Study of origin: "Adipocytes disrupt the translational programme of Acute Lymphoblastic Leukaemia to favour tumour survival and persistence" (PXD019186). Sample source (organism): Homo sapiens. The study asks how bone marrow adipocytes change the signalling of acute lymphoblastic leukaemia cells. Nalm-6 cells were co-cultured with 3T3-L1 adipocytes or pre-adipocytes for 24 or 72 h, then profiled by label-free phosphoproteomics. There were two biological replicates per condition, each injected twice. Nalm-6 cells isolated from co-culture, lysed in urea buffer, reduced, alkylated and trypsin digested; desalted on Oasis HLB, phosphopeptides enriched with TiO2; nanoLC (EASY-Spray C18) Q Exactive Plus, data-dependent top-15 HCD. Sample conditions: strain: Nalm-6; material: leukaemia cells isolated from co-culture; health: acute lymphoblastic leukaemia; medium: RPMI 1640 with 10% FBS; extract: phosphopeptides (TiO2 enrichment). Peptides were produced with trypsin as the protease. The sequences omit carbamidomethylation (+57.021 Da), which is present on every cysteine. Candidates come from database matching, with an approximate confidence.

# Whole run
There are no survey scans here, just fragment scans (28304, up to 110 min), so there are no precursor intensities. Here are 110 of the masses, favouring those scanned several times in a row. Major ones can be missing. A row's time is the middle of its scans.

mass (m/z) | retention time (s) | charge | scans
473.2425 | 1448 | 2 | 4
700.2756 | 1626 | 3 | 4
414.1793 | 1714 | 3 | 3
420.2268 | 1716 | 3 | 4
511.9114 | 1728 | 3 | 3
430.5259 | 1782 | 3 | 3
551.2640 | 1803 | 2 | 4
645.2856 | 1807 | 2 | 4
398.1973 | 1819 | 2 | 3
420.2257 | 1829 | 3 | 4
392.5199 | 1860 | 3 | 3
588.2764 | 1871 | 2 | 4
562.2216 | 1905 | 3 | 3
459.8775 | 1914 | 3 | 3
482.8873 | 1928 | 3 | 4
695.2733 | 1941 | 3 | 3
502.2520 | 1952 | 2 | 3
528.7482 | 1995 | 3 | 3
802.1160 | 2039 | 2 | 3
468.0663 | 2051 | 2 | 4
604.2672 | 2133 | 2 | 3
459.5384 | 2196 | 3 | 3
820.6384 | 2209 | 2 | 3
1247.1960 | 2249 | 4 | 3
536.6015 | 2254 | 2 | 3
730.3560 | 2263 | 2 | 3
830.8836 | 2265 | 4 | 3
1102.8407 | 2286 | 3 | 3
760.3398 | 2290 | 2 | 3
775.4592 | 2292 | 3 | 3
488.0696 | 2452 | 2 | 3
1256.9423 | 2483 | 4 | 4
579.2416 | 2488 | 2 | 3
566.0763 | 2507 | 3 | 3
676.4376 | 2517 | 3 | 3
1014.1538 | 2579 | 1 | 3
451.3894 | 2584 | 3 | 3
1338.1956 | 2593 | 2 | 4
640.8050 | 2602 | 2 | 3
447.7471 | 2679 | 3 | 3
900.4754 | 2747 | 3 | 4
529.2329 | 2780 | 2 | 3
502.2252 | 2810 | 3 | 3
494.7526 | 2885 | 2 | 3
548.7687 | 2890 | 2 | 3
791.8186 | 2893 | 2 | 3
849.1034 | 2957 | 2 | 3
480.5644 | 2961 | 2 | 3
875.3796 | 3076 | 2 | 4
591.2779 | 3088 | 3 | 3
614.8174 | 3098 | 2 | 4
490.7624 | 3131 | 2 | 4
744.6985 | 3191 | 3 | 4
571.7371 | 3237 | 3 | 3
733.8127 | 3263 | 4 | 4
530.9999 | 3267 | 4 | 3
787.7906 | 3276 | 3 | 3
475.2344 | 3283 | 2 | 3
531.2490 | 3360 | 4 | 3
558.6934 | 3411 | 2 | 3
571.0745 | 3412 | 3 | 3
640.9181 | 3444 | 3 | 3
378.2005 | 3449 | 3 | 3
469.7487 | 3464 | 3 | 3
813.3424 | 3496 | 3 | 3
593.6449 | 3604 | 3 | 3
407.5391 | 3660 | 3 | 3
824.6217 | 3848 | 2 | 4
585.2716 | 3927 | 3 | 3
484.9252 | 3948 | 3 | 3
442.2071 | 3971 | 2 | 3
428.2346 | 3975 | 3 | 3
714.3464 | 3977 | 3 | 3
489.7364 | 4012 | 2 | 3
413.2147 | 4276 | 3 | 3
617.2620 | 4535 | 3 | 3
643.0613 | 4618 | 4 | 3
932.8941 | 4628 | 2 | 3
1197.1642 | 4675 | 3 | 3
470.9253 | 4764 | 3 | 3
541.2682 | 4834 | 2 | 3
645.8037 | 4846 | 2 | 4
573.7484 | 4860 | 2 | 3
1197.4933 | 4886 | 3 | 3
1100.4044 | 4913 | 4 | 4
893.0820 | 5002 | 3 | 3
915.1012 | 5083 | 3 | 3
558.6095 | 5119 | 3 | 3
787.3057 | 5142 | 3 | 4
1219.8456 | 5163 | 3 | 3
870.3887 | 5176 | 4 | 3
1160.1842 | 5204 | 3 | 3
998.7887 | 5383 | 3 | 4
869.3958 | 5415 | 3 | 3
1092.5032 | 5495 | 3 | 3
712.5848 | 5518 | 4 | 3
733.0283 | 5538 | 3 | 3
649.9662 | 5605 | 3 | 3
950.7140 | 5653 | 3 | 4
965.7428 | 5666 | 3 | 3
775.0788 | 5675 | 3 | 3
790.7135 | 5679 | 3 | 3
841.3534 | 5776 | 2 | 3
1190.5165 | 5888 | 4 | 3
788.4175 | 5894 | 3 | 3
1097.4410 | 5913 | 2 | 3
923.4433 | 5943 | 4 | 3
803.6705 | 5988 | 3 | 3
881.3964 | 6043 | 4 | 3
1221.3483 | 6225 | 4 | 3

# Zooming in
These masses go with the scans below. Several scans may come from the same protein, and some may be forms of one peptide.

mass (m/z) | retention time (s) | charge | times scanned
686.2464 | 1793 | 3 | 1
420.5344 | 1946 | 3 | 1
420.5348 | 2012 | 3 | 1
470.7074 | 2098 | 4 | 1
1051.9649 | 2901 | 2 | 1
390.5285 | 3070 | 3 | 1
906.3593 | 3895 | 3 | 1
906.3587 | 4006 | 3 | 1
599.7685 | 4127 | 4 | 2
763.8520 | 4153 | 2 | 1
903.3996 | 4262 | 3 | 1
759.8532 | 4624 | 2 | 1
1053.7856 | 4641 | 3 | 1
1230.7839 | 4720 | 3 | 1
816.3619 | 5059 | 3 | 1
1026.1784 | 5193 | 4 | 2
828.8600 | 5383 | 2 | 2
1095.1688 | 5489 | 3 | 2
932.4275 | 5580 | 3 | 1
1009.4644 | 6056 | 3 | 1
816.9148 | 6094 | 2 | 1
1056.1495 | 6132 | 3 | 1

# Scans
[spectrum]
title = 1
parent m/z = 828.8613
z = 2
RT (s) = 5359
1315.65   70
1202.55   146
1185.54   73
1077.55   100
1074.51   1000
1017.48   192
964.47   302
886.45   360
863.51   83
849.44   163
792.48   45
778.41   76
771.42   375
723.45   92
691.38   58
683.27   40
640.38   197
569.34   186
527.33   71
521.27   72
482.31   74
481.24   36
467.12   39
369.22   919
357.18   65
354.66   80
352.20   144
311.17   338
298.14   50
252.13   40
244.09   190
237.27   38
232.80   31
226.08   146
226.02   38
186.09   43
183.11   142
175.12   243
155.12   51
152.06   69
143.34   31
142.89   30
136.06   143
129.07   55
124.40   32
Peptide call: SS(+79.97)SLQGMDMASLPPR (very low) or SSS(+79.97)LQGMDMASLPPR (very low) or S(+79.97)SSLQGMDMASLPPR (very low)
The site of the modification is ambiguous.
Matched peaks for the first candidate:
175.12: y1
369.22: y3
482.31: y4
569.34: y5
640.38: y6
771.42: y7
886.45: y8
1017.48: y9
1074.51: y10
1315.65: y12
352.20: y3-17
1185.54: y11-17
244.09: b3-98
357.18: b4-98
186.09: int. QG

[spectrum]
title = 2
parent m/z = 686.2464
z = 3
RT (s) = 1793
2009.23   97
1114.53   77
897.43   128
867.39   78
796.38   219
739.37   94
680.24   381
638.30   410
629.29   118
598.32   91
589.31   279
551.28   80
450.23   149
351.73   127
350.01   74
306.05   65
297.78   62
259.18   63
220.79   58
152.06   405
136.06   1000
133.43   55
Peptide call: S(+79.97)RTGS(+79.97)ESS(+79.97)QTGTSTTSSR (very low) or S(+79.97)RTGS(+79.97)ES(+79.97)SQTGTSTTSSR (very low) or S(+79.97)RT(+79.97)GSESS(+79.97)QTGTSTTSSR (very low) or S(+79.97)RT(+79.97)GSES(+79.97)SQTGTSTTSSR (very low)
The site of the modification is ambiguous.
Matched peaks for the first candidate:
450.23: y4
551.28: y5
638.30: y6
739.37: y7
796.38: y8
897.43: y9
680.24: prec-18^3+

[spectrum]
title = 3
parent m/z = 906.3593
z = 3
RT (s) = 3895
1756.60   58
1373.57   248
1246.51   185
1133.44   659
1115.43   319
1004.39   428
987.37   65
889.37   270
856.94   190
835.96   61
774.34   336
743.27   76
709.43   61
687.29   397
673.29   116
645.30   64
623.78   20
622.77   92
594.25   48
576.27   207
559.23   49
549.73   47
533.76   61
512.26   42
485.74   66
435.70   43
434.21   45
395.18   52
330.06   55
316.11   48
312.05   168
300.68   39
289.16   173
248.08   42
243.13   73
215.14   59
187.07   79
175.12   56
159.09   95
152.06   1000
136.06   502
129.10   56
Peptide call: WAHDKFSGEEGEIEDDES(+79.97)GTENR (very high)
Matched peaks:
175.12: y1
289.16: y2
576.27: y5
743.27: y6
395.18: b3
594.25: b10^2+
622.77: b11^2+
1373.57: b12
687.29: b12^2+
645.30: y6-98
774.34: y7-98
889.37: y8-98
1004.39: y9-98
1133.44: y10-98
1246.51: y11-98
187.07: int. GE
215.14: int. EI-28
243.13: int. EI
316.11: int. GEE
159.09: Imm-W

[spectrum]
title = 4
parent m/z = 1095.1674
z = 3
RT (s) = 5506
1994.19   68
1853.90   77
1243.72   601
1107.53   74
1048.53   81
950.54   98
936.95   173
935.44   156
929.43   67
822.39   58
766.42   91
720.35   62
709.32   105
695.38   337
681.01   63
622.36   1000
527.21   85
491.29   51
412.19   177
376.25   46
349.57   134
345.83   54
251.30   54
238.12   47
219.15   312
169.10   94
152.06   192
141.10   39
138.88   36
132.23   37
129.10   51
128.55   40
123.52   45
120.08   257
Peptide call: FVPAENDS(+79.97)ILMNPAQDGEVQLSQNDDKTK (low)
Matched peaks:
376.25: y3
491.29: y4
720.35: y6
935.44: y8
1048.53: y9
936.95: y17^2+
129.10: y1-18
219.15: a2
527.21: int. PAEND
120.08: Imm-F

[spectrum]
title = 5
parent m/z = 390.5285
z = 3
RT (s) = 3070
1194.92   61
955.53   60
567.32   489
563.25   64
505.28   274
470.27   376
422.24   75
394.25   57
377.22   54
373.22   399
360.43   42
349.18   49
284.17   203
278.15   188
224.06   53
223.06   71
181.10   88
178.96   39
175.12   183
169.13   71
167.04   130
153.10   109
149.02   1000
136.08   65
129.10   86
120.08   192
Peptide call: T(+79.97)PPVQPPPTR (very high)
Matched peaks:
175.12: y1
373.22: y3
470.27: y4
567.32: y5
284.17: y5^2+
181.10: b2-98
278.15: b3-98
377.22: b4-98
505.28: b5-98
422.24: int. PPVQ

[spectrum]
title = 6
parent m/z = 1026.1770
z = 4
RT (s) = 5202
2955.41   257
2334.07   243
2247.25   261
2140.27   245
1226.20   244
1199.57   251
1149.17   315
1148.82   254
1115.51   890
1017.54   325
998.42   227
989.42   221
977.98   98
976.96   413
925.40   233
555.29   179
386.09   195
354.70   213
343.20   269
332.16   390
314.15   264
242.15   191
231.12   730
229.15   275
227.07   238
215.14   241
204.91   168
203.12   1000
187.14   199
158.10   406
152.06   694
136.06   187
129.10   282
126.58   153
Peptide call: no reliable match

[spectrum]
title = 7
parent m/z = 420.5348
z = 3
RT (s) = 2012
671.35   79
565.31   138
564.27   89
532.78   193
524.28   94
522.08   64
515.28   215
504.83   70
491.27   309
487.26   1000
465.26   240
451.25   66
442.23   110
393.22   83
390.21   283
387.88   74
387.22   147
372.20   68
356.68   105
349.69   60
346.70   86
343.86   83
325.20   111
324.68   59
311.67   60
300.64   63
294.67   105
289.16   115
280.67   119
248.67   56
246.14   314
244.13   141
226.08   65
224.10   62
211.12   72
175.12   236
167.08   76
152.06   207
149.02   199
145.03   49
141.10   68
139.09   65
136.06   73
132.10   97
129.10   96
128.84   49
Peptide call: PARPS(+79.97)PSPTGGR (very high)
Matched peaks:
175.12: y1
289.16: y3
390.21: y4
487.26: y5
244.13: y5^2+
671.35: y7
325.20: b3
372.20: y4-18
532.78: y11-98^2+
491.27: b5-98
246.14: b5-98^2+
294.67: b6-98^2+
141.10: a2

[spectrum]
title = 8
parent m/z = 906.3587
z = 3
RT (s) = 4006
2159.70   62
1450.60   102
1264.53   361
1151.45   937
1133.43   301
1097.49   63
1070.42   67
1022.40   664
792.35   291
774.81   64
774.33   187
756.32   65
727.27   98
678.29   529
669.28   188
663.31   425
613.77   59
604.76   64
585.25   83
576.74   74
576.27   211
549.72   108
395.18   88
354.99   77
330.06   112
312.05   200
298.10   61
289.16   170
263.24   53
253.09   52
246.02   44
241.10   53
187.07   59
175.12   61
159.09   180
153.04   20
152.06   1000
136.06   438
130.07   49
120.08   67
Same precursor as scan 3, but 2 min later. A modification may sit on another residue here, which would move the fragments between the two sites. The peaks in common include scan 3's b3, y1, y2 and y5.
Peptide call: WAHDKFS(+79.97)GEEGEIEDDESGTENR (very high)
Matched peaks:
175.12: y1
289.16: y2
576.27: y5
663.31: y6
792.35: y7
1022.40: y9
1151.45: y10
1264.53: y11
1450.60: y13
395.18: b3
727.27: b12^2+
774.33: y7-18
1133.43: y10-18
585.25: b10-98^2+
613.77: b11-98^2+
678.29: b12-98^2+
774.81: b13-18^2+
187.07: int. GE
253.09: int. HD
120.08: Imm-F
159.09: Imm-W

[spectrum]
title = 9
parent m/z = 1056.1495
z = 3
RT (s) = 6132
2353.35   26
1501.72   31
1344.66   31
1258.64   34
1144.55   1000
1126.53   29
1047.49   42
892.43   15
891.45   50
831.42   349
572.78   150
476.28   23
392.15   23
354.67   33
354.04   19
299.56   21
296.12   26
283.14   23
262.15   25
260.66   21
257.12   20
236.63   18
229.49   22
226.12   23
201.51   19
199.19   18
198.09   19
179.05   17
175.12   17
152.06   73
Peptide call: ATT(+79.97)PQLTDVSEDLDQQSLPSEPEETLSR (low) or ATTPQLTDVS(+79.97)EDLDQQSLPSEPEETLSR (very low) or AT(+79.97)TPQLTDVSEDLDQQSLPSEPEETLSR (very low) or ATTPQLT(+79.97)DVSEDLDQQSLPSEPEETLSR (very low)
The site of the modification is ambiguous.
Matched peaks for the first candidate:
175.12: y1
262.15: y2
476.28: y4
831.42: y7
1047.49: y9
1144.55: y10
572.78: y10^2+
1344.66: y12
1126.53: y10-18
226.12: int. PQ
257.12: int. QQ

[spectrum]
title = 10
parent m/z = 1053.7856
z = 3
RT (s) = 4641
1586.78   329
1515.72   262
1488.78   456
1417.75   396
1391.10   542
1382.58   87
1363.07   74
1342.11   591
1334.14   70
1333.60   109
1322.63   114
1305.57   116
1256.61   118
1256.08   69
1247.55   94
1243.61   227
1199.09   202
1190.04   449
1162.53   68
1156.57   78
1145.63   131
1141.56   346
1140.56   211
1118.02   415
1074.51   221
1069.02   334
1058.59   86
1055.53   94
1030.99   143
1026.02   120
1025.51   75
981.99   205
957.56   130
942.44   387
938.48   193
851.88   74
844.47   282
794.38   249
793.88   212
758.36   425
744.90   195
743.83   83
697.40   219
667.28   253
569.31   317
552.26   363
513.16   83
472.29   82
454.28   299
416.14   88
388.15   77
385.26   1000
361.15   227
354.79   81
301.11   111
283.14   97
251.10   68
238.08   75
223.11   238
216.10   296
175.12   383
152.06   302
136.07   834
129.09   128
Peptide call: YSQGDDDGSSSSGGSSVAGSQSTLFKDS(+79.97)PLR (very high)
Matched peaks:
175.12: y1
385.26: y3
552.26: y4
667.28: y5
942.44: y7
1055.53: y8
1156.57: y9
1243.61: y10
1515.72: y13
758.36: y13^2+
793.88: y14^2+
1030.99: y20^2+
1074.51: y21^2+
1118.02: y22^2+
1190.04: y24^2+
1247.55: y25^2+
1391.10: y28^2+
251.10: b2
454.28: y4-98
569.31: y5-98
697.40: y6-98
844.47: y7-98
957.56: y8-98
1058.59: y9-98
1145.63: y10-98
1417.75: y13-98
1488.78: y14-98
744.90: y14-98^2+
938.48: y19-98^2+
1025.51: y21-98^2+
1256.08: y26-98^2+
1342.11: y28-98^2+
1382.58: y28-17^2+
361.15: b3-18
223.11: a2
216.10: int. SQ
301.11: int. QGD
388.15: int. SQGD
416.14: int. QGDD
136.07: Imm-Y
794.38: y14^2+ M+1
1026.02: y21-98^2+ M+1

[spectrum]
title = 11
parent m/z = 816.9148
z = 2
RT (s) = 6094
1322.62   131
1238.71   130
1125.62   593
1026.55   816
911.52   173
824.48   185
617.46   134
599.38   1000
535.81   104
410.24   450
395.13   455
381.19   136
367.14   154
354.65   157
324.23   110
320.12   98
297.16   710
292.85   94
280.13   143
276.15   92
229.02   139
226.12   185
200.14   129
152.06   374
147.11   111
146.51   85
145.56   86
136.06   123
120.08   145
Peptide call: S(+79.97)LNLVDSPQPLLEK (very high)
Matched peaks:
147.11: y1
276.15: y2
599.38: y5
824.48: y7
911.52: y8
1026.55: y9
1125.62: y10
1238.71: y11
395.13: b3
297.16: b3-98
410.24: b4-98
367.14: a3
226.12: int. PQ
324.23: int. PLL

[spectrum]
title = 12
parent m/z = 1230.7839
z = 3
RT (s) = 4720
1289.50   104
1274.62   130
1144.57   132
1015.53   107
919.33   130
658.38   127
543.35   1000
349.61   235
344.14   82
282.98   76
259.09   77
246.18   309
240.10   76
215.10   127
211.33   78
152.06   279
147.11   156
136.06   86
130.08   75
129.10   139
Peptide call: VDEEDSDEES(+79.97)HHDEMS(+79.97)EQEEELEDDPTVVK (very low) or VDEEDS(+79.97)DEESHHDEMS(+79.97)EQEEELEDDPTVVK (very low) or VDEEDS(+79.97)DEES(+79.97)HHDEMSEQEEELEDDPTVVK (very low)
The site of the modification is ambiguous.
Matched peaks for the first candidate:
147.11: y1
246.18: y2
543.35: y5
658.38: y6
1015.53: y9
1144.57: y10
215.10: b2
344.14: b3
919.33: b8
129.10: y1-18
130.08: y1-17
259.09: int. EE

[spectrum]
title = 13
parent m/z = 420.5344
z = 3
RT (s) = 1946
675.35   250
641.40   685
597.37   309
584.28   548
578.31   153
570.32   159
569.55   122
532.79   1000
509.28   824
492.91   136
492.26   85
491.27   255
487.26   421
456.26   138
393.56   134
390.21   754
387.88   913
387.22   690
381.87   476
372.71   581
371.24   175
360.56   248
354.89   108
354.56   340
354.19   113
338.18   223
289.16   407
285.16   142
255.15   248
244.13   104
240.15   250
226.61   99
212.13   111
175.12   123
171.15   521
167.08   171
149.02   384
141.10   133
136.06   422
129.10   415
Same precursor as scan 7. A modification may sit on another residue here, which would move the fragments between the two sites. Shared peaks include scan 7's y1, y3, y4, y5 and y5^2+.
Peptide call: PARPSPS(+79.97)PTGGR (very high)
Matched peaks:
175.12: y1
289.16: y3
390.21: y4
487.26: y5
244.13: y5^2+
509.28: b5
255.15: b5^2+
532.79: y11-98^2+
491.27: b5-18
492.26: b5-17
675.35: b7-98
338.18: b7-98^2+
141.10: a2
387.88: prec-98^3+

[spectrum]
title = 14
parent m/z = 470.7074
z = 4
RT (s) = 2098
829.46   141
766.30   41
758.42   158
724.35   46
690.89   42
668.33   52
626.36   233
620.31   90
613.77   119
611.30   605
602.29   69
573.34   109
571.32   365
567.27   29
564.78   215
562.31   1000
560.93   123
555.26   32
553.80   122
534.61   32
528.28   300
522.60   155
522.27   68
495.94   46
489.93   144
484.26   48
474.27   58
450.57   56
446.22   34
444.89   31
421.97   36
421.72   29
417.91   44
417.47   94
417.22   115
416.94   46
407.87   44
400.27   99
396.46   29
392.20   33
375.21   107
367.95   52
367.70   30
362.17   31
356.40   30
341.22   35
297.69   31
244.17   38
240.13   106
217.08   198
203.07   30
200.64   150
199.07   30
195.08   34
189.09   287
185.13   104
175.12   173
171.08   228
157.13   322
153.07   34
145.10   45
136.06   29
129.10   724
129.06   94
Peptide call: TDS(+79.97)EKPFRGSQS(+79.97)PKR (moderate) or T(+79.97)DSEKPFRGSQS(+79.97)PKR (very low) or TDSEKPFRGS(+79.97)QS(+79.97)PKR (very low)
The site of the modification is ambiguous.
Matched peaks for the first candidate:
175.12: y1
400.27: y3
200.64: y3^2+
567.27: y4
620.31: y10^2+
217.08: b2
571.32: y10-98^2+
611.30: y10-18^2+
199.07: b2-18
189.09: a2
446.22: prec-98^4+

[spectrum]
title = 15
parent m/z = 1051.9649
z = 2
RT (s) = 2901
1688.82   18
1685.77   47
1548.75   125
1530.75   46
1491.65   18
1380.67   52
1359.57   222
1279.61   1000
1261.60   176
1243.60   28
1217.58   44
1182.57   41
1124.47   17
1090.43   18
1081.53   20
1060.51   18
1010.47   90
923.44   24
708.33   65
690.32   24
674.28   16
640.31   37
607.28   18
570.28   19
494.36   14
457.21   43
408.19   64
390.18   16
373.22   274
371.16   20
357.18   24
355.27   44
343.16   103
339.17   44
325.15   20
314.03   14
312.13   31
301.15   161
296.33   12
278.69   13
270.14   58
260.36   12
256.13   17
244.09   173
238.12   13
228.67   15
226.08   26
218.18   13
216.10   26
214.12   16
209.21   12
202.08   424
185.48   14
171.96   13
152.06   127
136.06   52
Peptide call: SNVSS(+79.97)PATPTASSSSSTTPTR (high) or SNVS(+79.97)SPATPTASSSSSTTPTR (very low)
The site of the modification is ambiguous.
Matched peaks for the first candidate:
373.22: y3
923.44: y9
1010.47: y10
1182.57: y12
1279.61: y13
640.31: y13^2+
1380.67: y14
1548.75: y16
202.08: b2
301.15: b3
1261.60: y13-18
1530.75: y16-18
371.16: b4-17
457.21: b5-98
214.12: int. NV
270.14: int. PAT
357.18: int. PTAS

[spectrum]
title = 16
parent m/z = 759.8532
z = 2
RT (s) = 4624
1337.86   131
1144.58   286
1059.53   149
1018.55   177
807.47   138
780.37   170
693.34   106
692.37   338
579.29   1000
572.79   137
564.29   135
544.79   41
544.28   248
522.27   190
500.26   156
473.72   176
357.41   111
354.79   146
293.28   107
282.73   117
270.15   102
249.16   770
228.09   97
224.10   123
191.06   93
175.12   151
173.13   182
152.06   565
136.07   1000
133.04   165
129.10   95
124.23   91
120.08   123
Peptide call: LYGS(+79.97)PTQIGPSYR (very high)
Matched peaks:
175.12: y1
522.27: y4
579.29: y5
692.37: y6
1018.55: y9
544.28: y10-98^2+
1144.58: y11-98
572.79: y11-98^2+
500.26: b5-98
249.16: a2

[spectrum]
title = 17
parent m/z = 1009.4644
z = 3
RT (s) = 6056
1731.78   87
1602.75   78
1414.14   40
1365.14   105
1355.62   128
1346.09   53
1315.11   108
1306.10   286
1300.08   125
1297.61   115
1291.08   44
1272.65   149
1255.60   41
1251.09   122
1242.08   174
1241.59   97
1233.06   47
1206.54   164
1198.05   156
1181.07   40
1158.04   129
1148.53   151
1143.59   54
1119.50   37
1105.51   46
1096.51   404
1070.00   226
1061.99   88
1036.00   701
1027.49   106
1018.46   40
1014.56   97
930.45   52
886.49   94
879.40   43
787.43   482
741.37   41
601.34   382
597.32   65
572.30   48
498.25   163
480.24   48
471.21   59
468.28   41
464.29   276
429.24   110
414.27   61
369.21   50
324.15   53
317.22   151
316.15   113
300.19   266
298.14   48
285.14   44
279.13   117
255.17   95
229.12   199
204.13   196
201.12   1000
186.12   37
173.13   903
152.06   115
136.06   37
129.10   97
Peptide call: SLVESVSSS(+79.97)PNKESNEEEQVWHFLGK (high)
Matched peaks:
204.13: y2
317.22: y3
464.29: y4
601.34: y5
787.43: y6
886.49: y7
1014.56: y8
1143.59: y9
572.30: y9^2+
1602.75: y13
1731.78: y14
930.45: y15^2+
1036.00: y17^2+
1119.50: y18^2+
1206.54: y20^2+
201.12: b2
300.19: b3
429.24: b4
129.10: y1-18
186.12: y2-18
1255.60: y10-17
1027.49: y17-17^2+
1315.11: y23-98^2+
498.25: b5-18
597.32: b6-18
1233.06: b22-98^2+
173.13: a2
229.12: int. VE
285.14: int. HF
298.14: int. VES-18
316.15: int. VES
324.15: int. WH
471.21: int. WHF

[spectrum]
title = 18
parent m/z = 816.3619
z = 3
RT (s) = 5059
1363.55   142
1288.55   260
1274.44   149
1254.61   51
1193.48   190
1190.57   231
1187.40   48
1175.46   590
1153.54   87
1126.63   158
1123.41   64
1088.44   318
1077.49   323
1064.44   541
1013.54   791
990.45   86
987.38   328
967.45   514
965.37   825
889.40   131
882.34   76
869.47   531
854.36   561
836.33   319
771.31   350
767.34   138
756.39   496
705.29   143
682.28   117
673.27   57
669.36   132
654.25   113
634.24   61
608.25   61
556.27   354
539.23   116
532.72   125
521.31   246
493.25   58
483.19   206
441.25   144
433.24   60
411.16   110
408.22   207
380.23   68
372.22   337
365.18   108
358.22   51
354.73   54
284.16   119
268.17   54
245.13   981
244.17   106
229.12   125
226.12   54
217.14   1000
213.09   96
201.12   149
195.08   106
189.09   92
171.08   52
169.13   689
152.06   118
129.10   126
Peptide call: KECSEAMEVETSVISIDS(+79.97)PQK (very high)
Matched peaks:
372.22: y3
539.23: y4
654.25: y5
767.34: y6
854.36: y7
967.45: y8
1153.54: y10
1254.61: y11
634.24: b5
705.29: b6
836.33: b7
965.37: b8
483.19: b8^2+
1064.44: b9
532.72: b9^2+
1193.48: b10
129.10: y1-18
441.25: y4-98
556.27: y5-98
669.36: y6-98
756.39: y7-98
869.47: y8-98
1175.46: b10-18
1363.55: b12-18
682.28: b12-18^2+
171.08: int. TS-18
189.09: int. TS
201.12: int. IS
226.12: int. PQ
229.12: int. EV

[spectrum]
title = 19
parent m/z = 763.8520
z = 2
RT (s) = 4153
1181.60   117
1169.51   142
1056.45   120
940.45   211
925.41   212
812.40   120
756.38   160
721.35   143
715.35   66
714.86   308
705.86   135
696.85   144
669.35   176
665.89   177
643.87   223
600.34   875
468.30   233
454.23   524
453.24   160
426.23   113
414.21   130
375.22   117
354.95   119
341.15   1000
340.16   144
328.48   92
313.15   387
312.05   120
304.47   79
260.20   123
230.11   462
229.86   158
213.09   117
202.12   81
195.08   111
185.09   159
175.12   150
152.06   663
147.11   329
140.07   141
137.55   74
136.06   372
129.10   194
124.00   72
Peptide call: QTGALMASS(+79.97)PQDIK (high) or QTGALMAS(+79.97)SPQDIK (very low)
The site of the modification is ambiguous.
Matched peaks for the first candidate:
147.11: y1
260.20: y2
375.22: y3
600.34: y5
925.41: y8
1056.45: y9
1169.51: y10
230.11: b2
129.10: y1-18
669.35: y6-98
756.38: y7-98
414.21: y8-98^2+
213.09: b2-17
340.16: b4-18
341.15: b4-17
453.24: b5-18
454.23: b5-17
202.12: a2
714.86: prec-98^2+

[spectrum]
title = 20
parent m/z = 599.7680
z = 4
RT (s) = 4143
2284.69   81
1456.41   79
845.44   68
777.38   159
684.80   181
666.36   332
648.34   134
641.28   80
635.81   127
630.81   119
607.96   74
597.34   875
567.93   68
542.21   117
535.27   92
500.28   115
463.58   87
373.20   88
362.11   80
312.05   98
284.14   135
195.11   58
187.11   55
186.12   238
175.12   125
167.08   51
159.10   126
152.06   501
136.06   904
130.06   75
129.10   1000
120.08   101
Peptide call: GKPPS(+79.97)PTPWSGSNMKS(+79.97)PPVER (low) or GKPPSPT(+79.97)PWSGSNMKS(+79.97)PPVER (very low)
The site of the modification is ambiguous.
Matched peaks for the first candidate:
175.12: y1
500.28: y4
597.34: y5
641.28: y11^2+
684.80: y12^2+
186.12: b2
666.36: y6-98
635.81: y12-98^2+
777.38: y14-98^2+
362.11: int. PPS(+79.97)

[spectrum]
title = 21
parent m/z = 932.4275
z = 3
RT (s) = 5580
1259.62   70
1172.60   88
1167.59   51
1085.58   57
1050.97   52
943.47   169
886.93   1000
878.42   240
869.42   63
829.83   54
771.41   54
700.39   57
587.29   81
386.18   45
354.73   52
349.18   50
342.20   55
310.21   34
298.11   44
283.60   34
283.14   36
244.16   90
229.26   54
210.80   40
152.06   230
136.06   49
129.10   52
Peptide call: NNS(+79.97)GDILDIPSSQNSSSLNALTHSSR as its M+1 isotope (high)
Matched peaks:
349.18: y3
587.29: y5
771.41: y7
1085.58: y10
1172.60: y11
1259.62: y12
886.93: y17^2+
943.47: y18^2+
878.42: y17-17^2+
298.11: b3-98

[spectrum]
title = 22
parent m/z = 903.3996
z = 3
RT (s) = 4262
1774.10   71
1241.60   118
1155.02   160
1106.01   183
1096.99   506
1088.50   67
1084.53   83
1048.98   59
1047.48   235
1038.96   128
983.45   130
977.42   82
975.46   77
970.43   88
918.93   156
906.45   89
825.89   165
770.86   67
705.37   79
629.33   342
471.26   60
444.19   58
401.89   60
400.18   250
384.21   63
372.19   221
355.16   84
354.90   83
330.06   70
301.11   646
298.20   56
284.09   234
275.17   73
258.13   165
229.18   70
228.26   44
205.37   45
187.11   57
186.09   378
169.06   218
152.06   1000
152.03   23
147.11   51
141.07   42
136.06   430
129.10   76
Peptide call: GQDVVQEWQETS(+79.97)PTREEPAGEQK (moderate) or GQDVVQEWQET(+79.97)SPTREEPAGEQK (very low)
The site of the modification is ambiguous.
Matched peaks for the first candidate:
147.11: y1
275.17: y2
629.33: y6
1241.60: y11
1155.02: y19^2+
186.09: b2
301.11: b3
400.18: b4
129.10: y1-18
258.13: y5-17^2+
770.86: y14-98^2+
1106.01: y19-98^2+
169.06: b2-17
284.09: b3-17
372.19: a4
355.16: int. EPAG
444.19: int. QEW

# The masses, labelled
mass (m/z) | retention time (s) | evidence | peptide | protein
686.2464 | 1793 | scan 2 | S(+79.97)RTGS(+79.97)ESS(+79.97)QTGTSTTSSR (site uncertain) | EIF4B
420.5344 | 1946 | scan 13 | PARPSPS(+79.97)PTGGR | CCDC61
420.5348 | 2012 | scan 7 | PARPS(+79.97)PSPTGGR | CCDC61
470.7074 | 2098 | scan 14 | TDS(+79.97)EKPFRGSQS(+79.97)PKR (site uncertain) | THRAP3
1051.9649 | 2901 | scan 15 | SNVSS(+79.97)PATPTASSSSSTTPTR (site uncertain) | TP53BP1
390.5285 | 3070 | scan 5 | T(+79.97)PPVQPPPTR | CCDC61
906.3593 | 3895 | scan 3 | WAHDKFSGEEGEIEDDES(+79.97)GTENR | THRAP3
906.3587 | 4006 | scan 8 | WAHDKFS(+79.97)GEEGEIEDDESGTENR | THRAP3
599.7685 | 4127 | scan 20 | GKPPS(+79.97)PTPWSGSNMKS(+79.97)PPVER (site uncertain) | CCDC61
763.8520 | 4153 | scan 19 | QTGALMASS(+79.97)PQDIK (site uncertain) | DNTT
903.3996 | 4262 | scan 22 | GQDVVQEWQETS(+79.97)PTREEPAGEQK (site uncertain) | MAP1A
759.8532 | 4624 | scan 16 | LYGS(+79.97)PTQIGPSYR | ASXL2
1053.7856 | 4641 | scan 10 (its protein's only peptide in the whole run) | YSQGDDDGSSSSGGSSVAGSQSTLFKDS(+79.97)PLR | SUN2 (rests on one peptide)
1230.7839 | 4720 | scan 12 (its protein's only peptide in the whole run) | VDEEDSDEES(+79.97)HHDEMS(+79.97)EQEEELEDDPTVVK (site uncertain) | MTRES1 (rests on one peptide)
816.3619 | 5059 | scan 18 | KECSEAMEVETSVISIDS(+79.97)PQK | TP53BP1
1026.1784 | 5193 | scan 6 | not assigned | -
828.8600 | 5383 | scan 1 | SS(+79.97)SLQGMDMASLPPR (site uncertain) | WDR33
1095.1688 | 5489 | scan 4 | FVPAENDS(+79.97)ILMNPAQDGEVQLSQNDDKTK (uncertain) | TP53BP1, if the peptide is right
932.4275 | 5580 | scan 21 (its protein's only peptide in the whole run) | NNS(+79.97)GDILDIPSSQNSSSLNALTHSSR as its M+1 isotope | KIF14 (rests on one peptide)
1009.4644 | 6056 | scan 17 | SLVESVSSS(+79.97)PNKESNEEEQVWHFLGK | PPA2
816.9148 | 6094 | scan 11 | S(+79.97)LNLVDSPQPLLEK | PHKA2
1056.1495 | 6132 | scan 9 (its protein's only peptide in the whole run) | ATT(+79.97)PQLTDVSEDLDQQSLPSEPEETLSR (site uncertain) | RETREG2 (rests on one peptide)

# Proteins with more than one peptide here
- Scans 3, 8 and 14: 2 peptides of Thyroid hormone receptor-associated protein 3 (THRAP3, Q9Y2W1). These scans cover residues 397-411 and 922-944 of its 955 residues.
- Scans 5, 7, 13 and 20: 3 peptides of Centrosomal protein CCDC61 (CCDC61, Q9Y6R9). These scans cover residues 285-294, 330-341 and 443-463 of its 512 residues.
- Scans 15 and 18: 2 peptides of TP53-binding protein 1 (TP53BP1, Q12888). These scans cover residues 710-730 and 1631-1651 of its 1972 residues. Scan 4 may belong here too.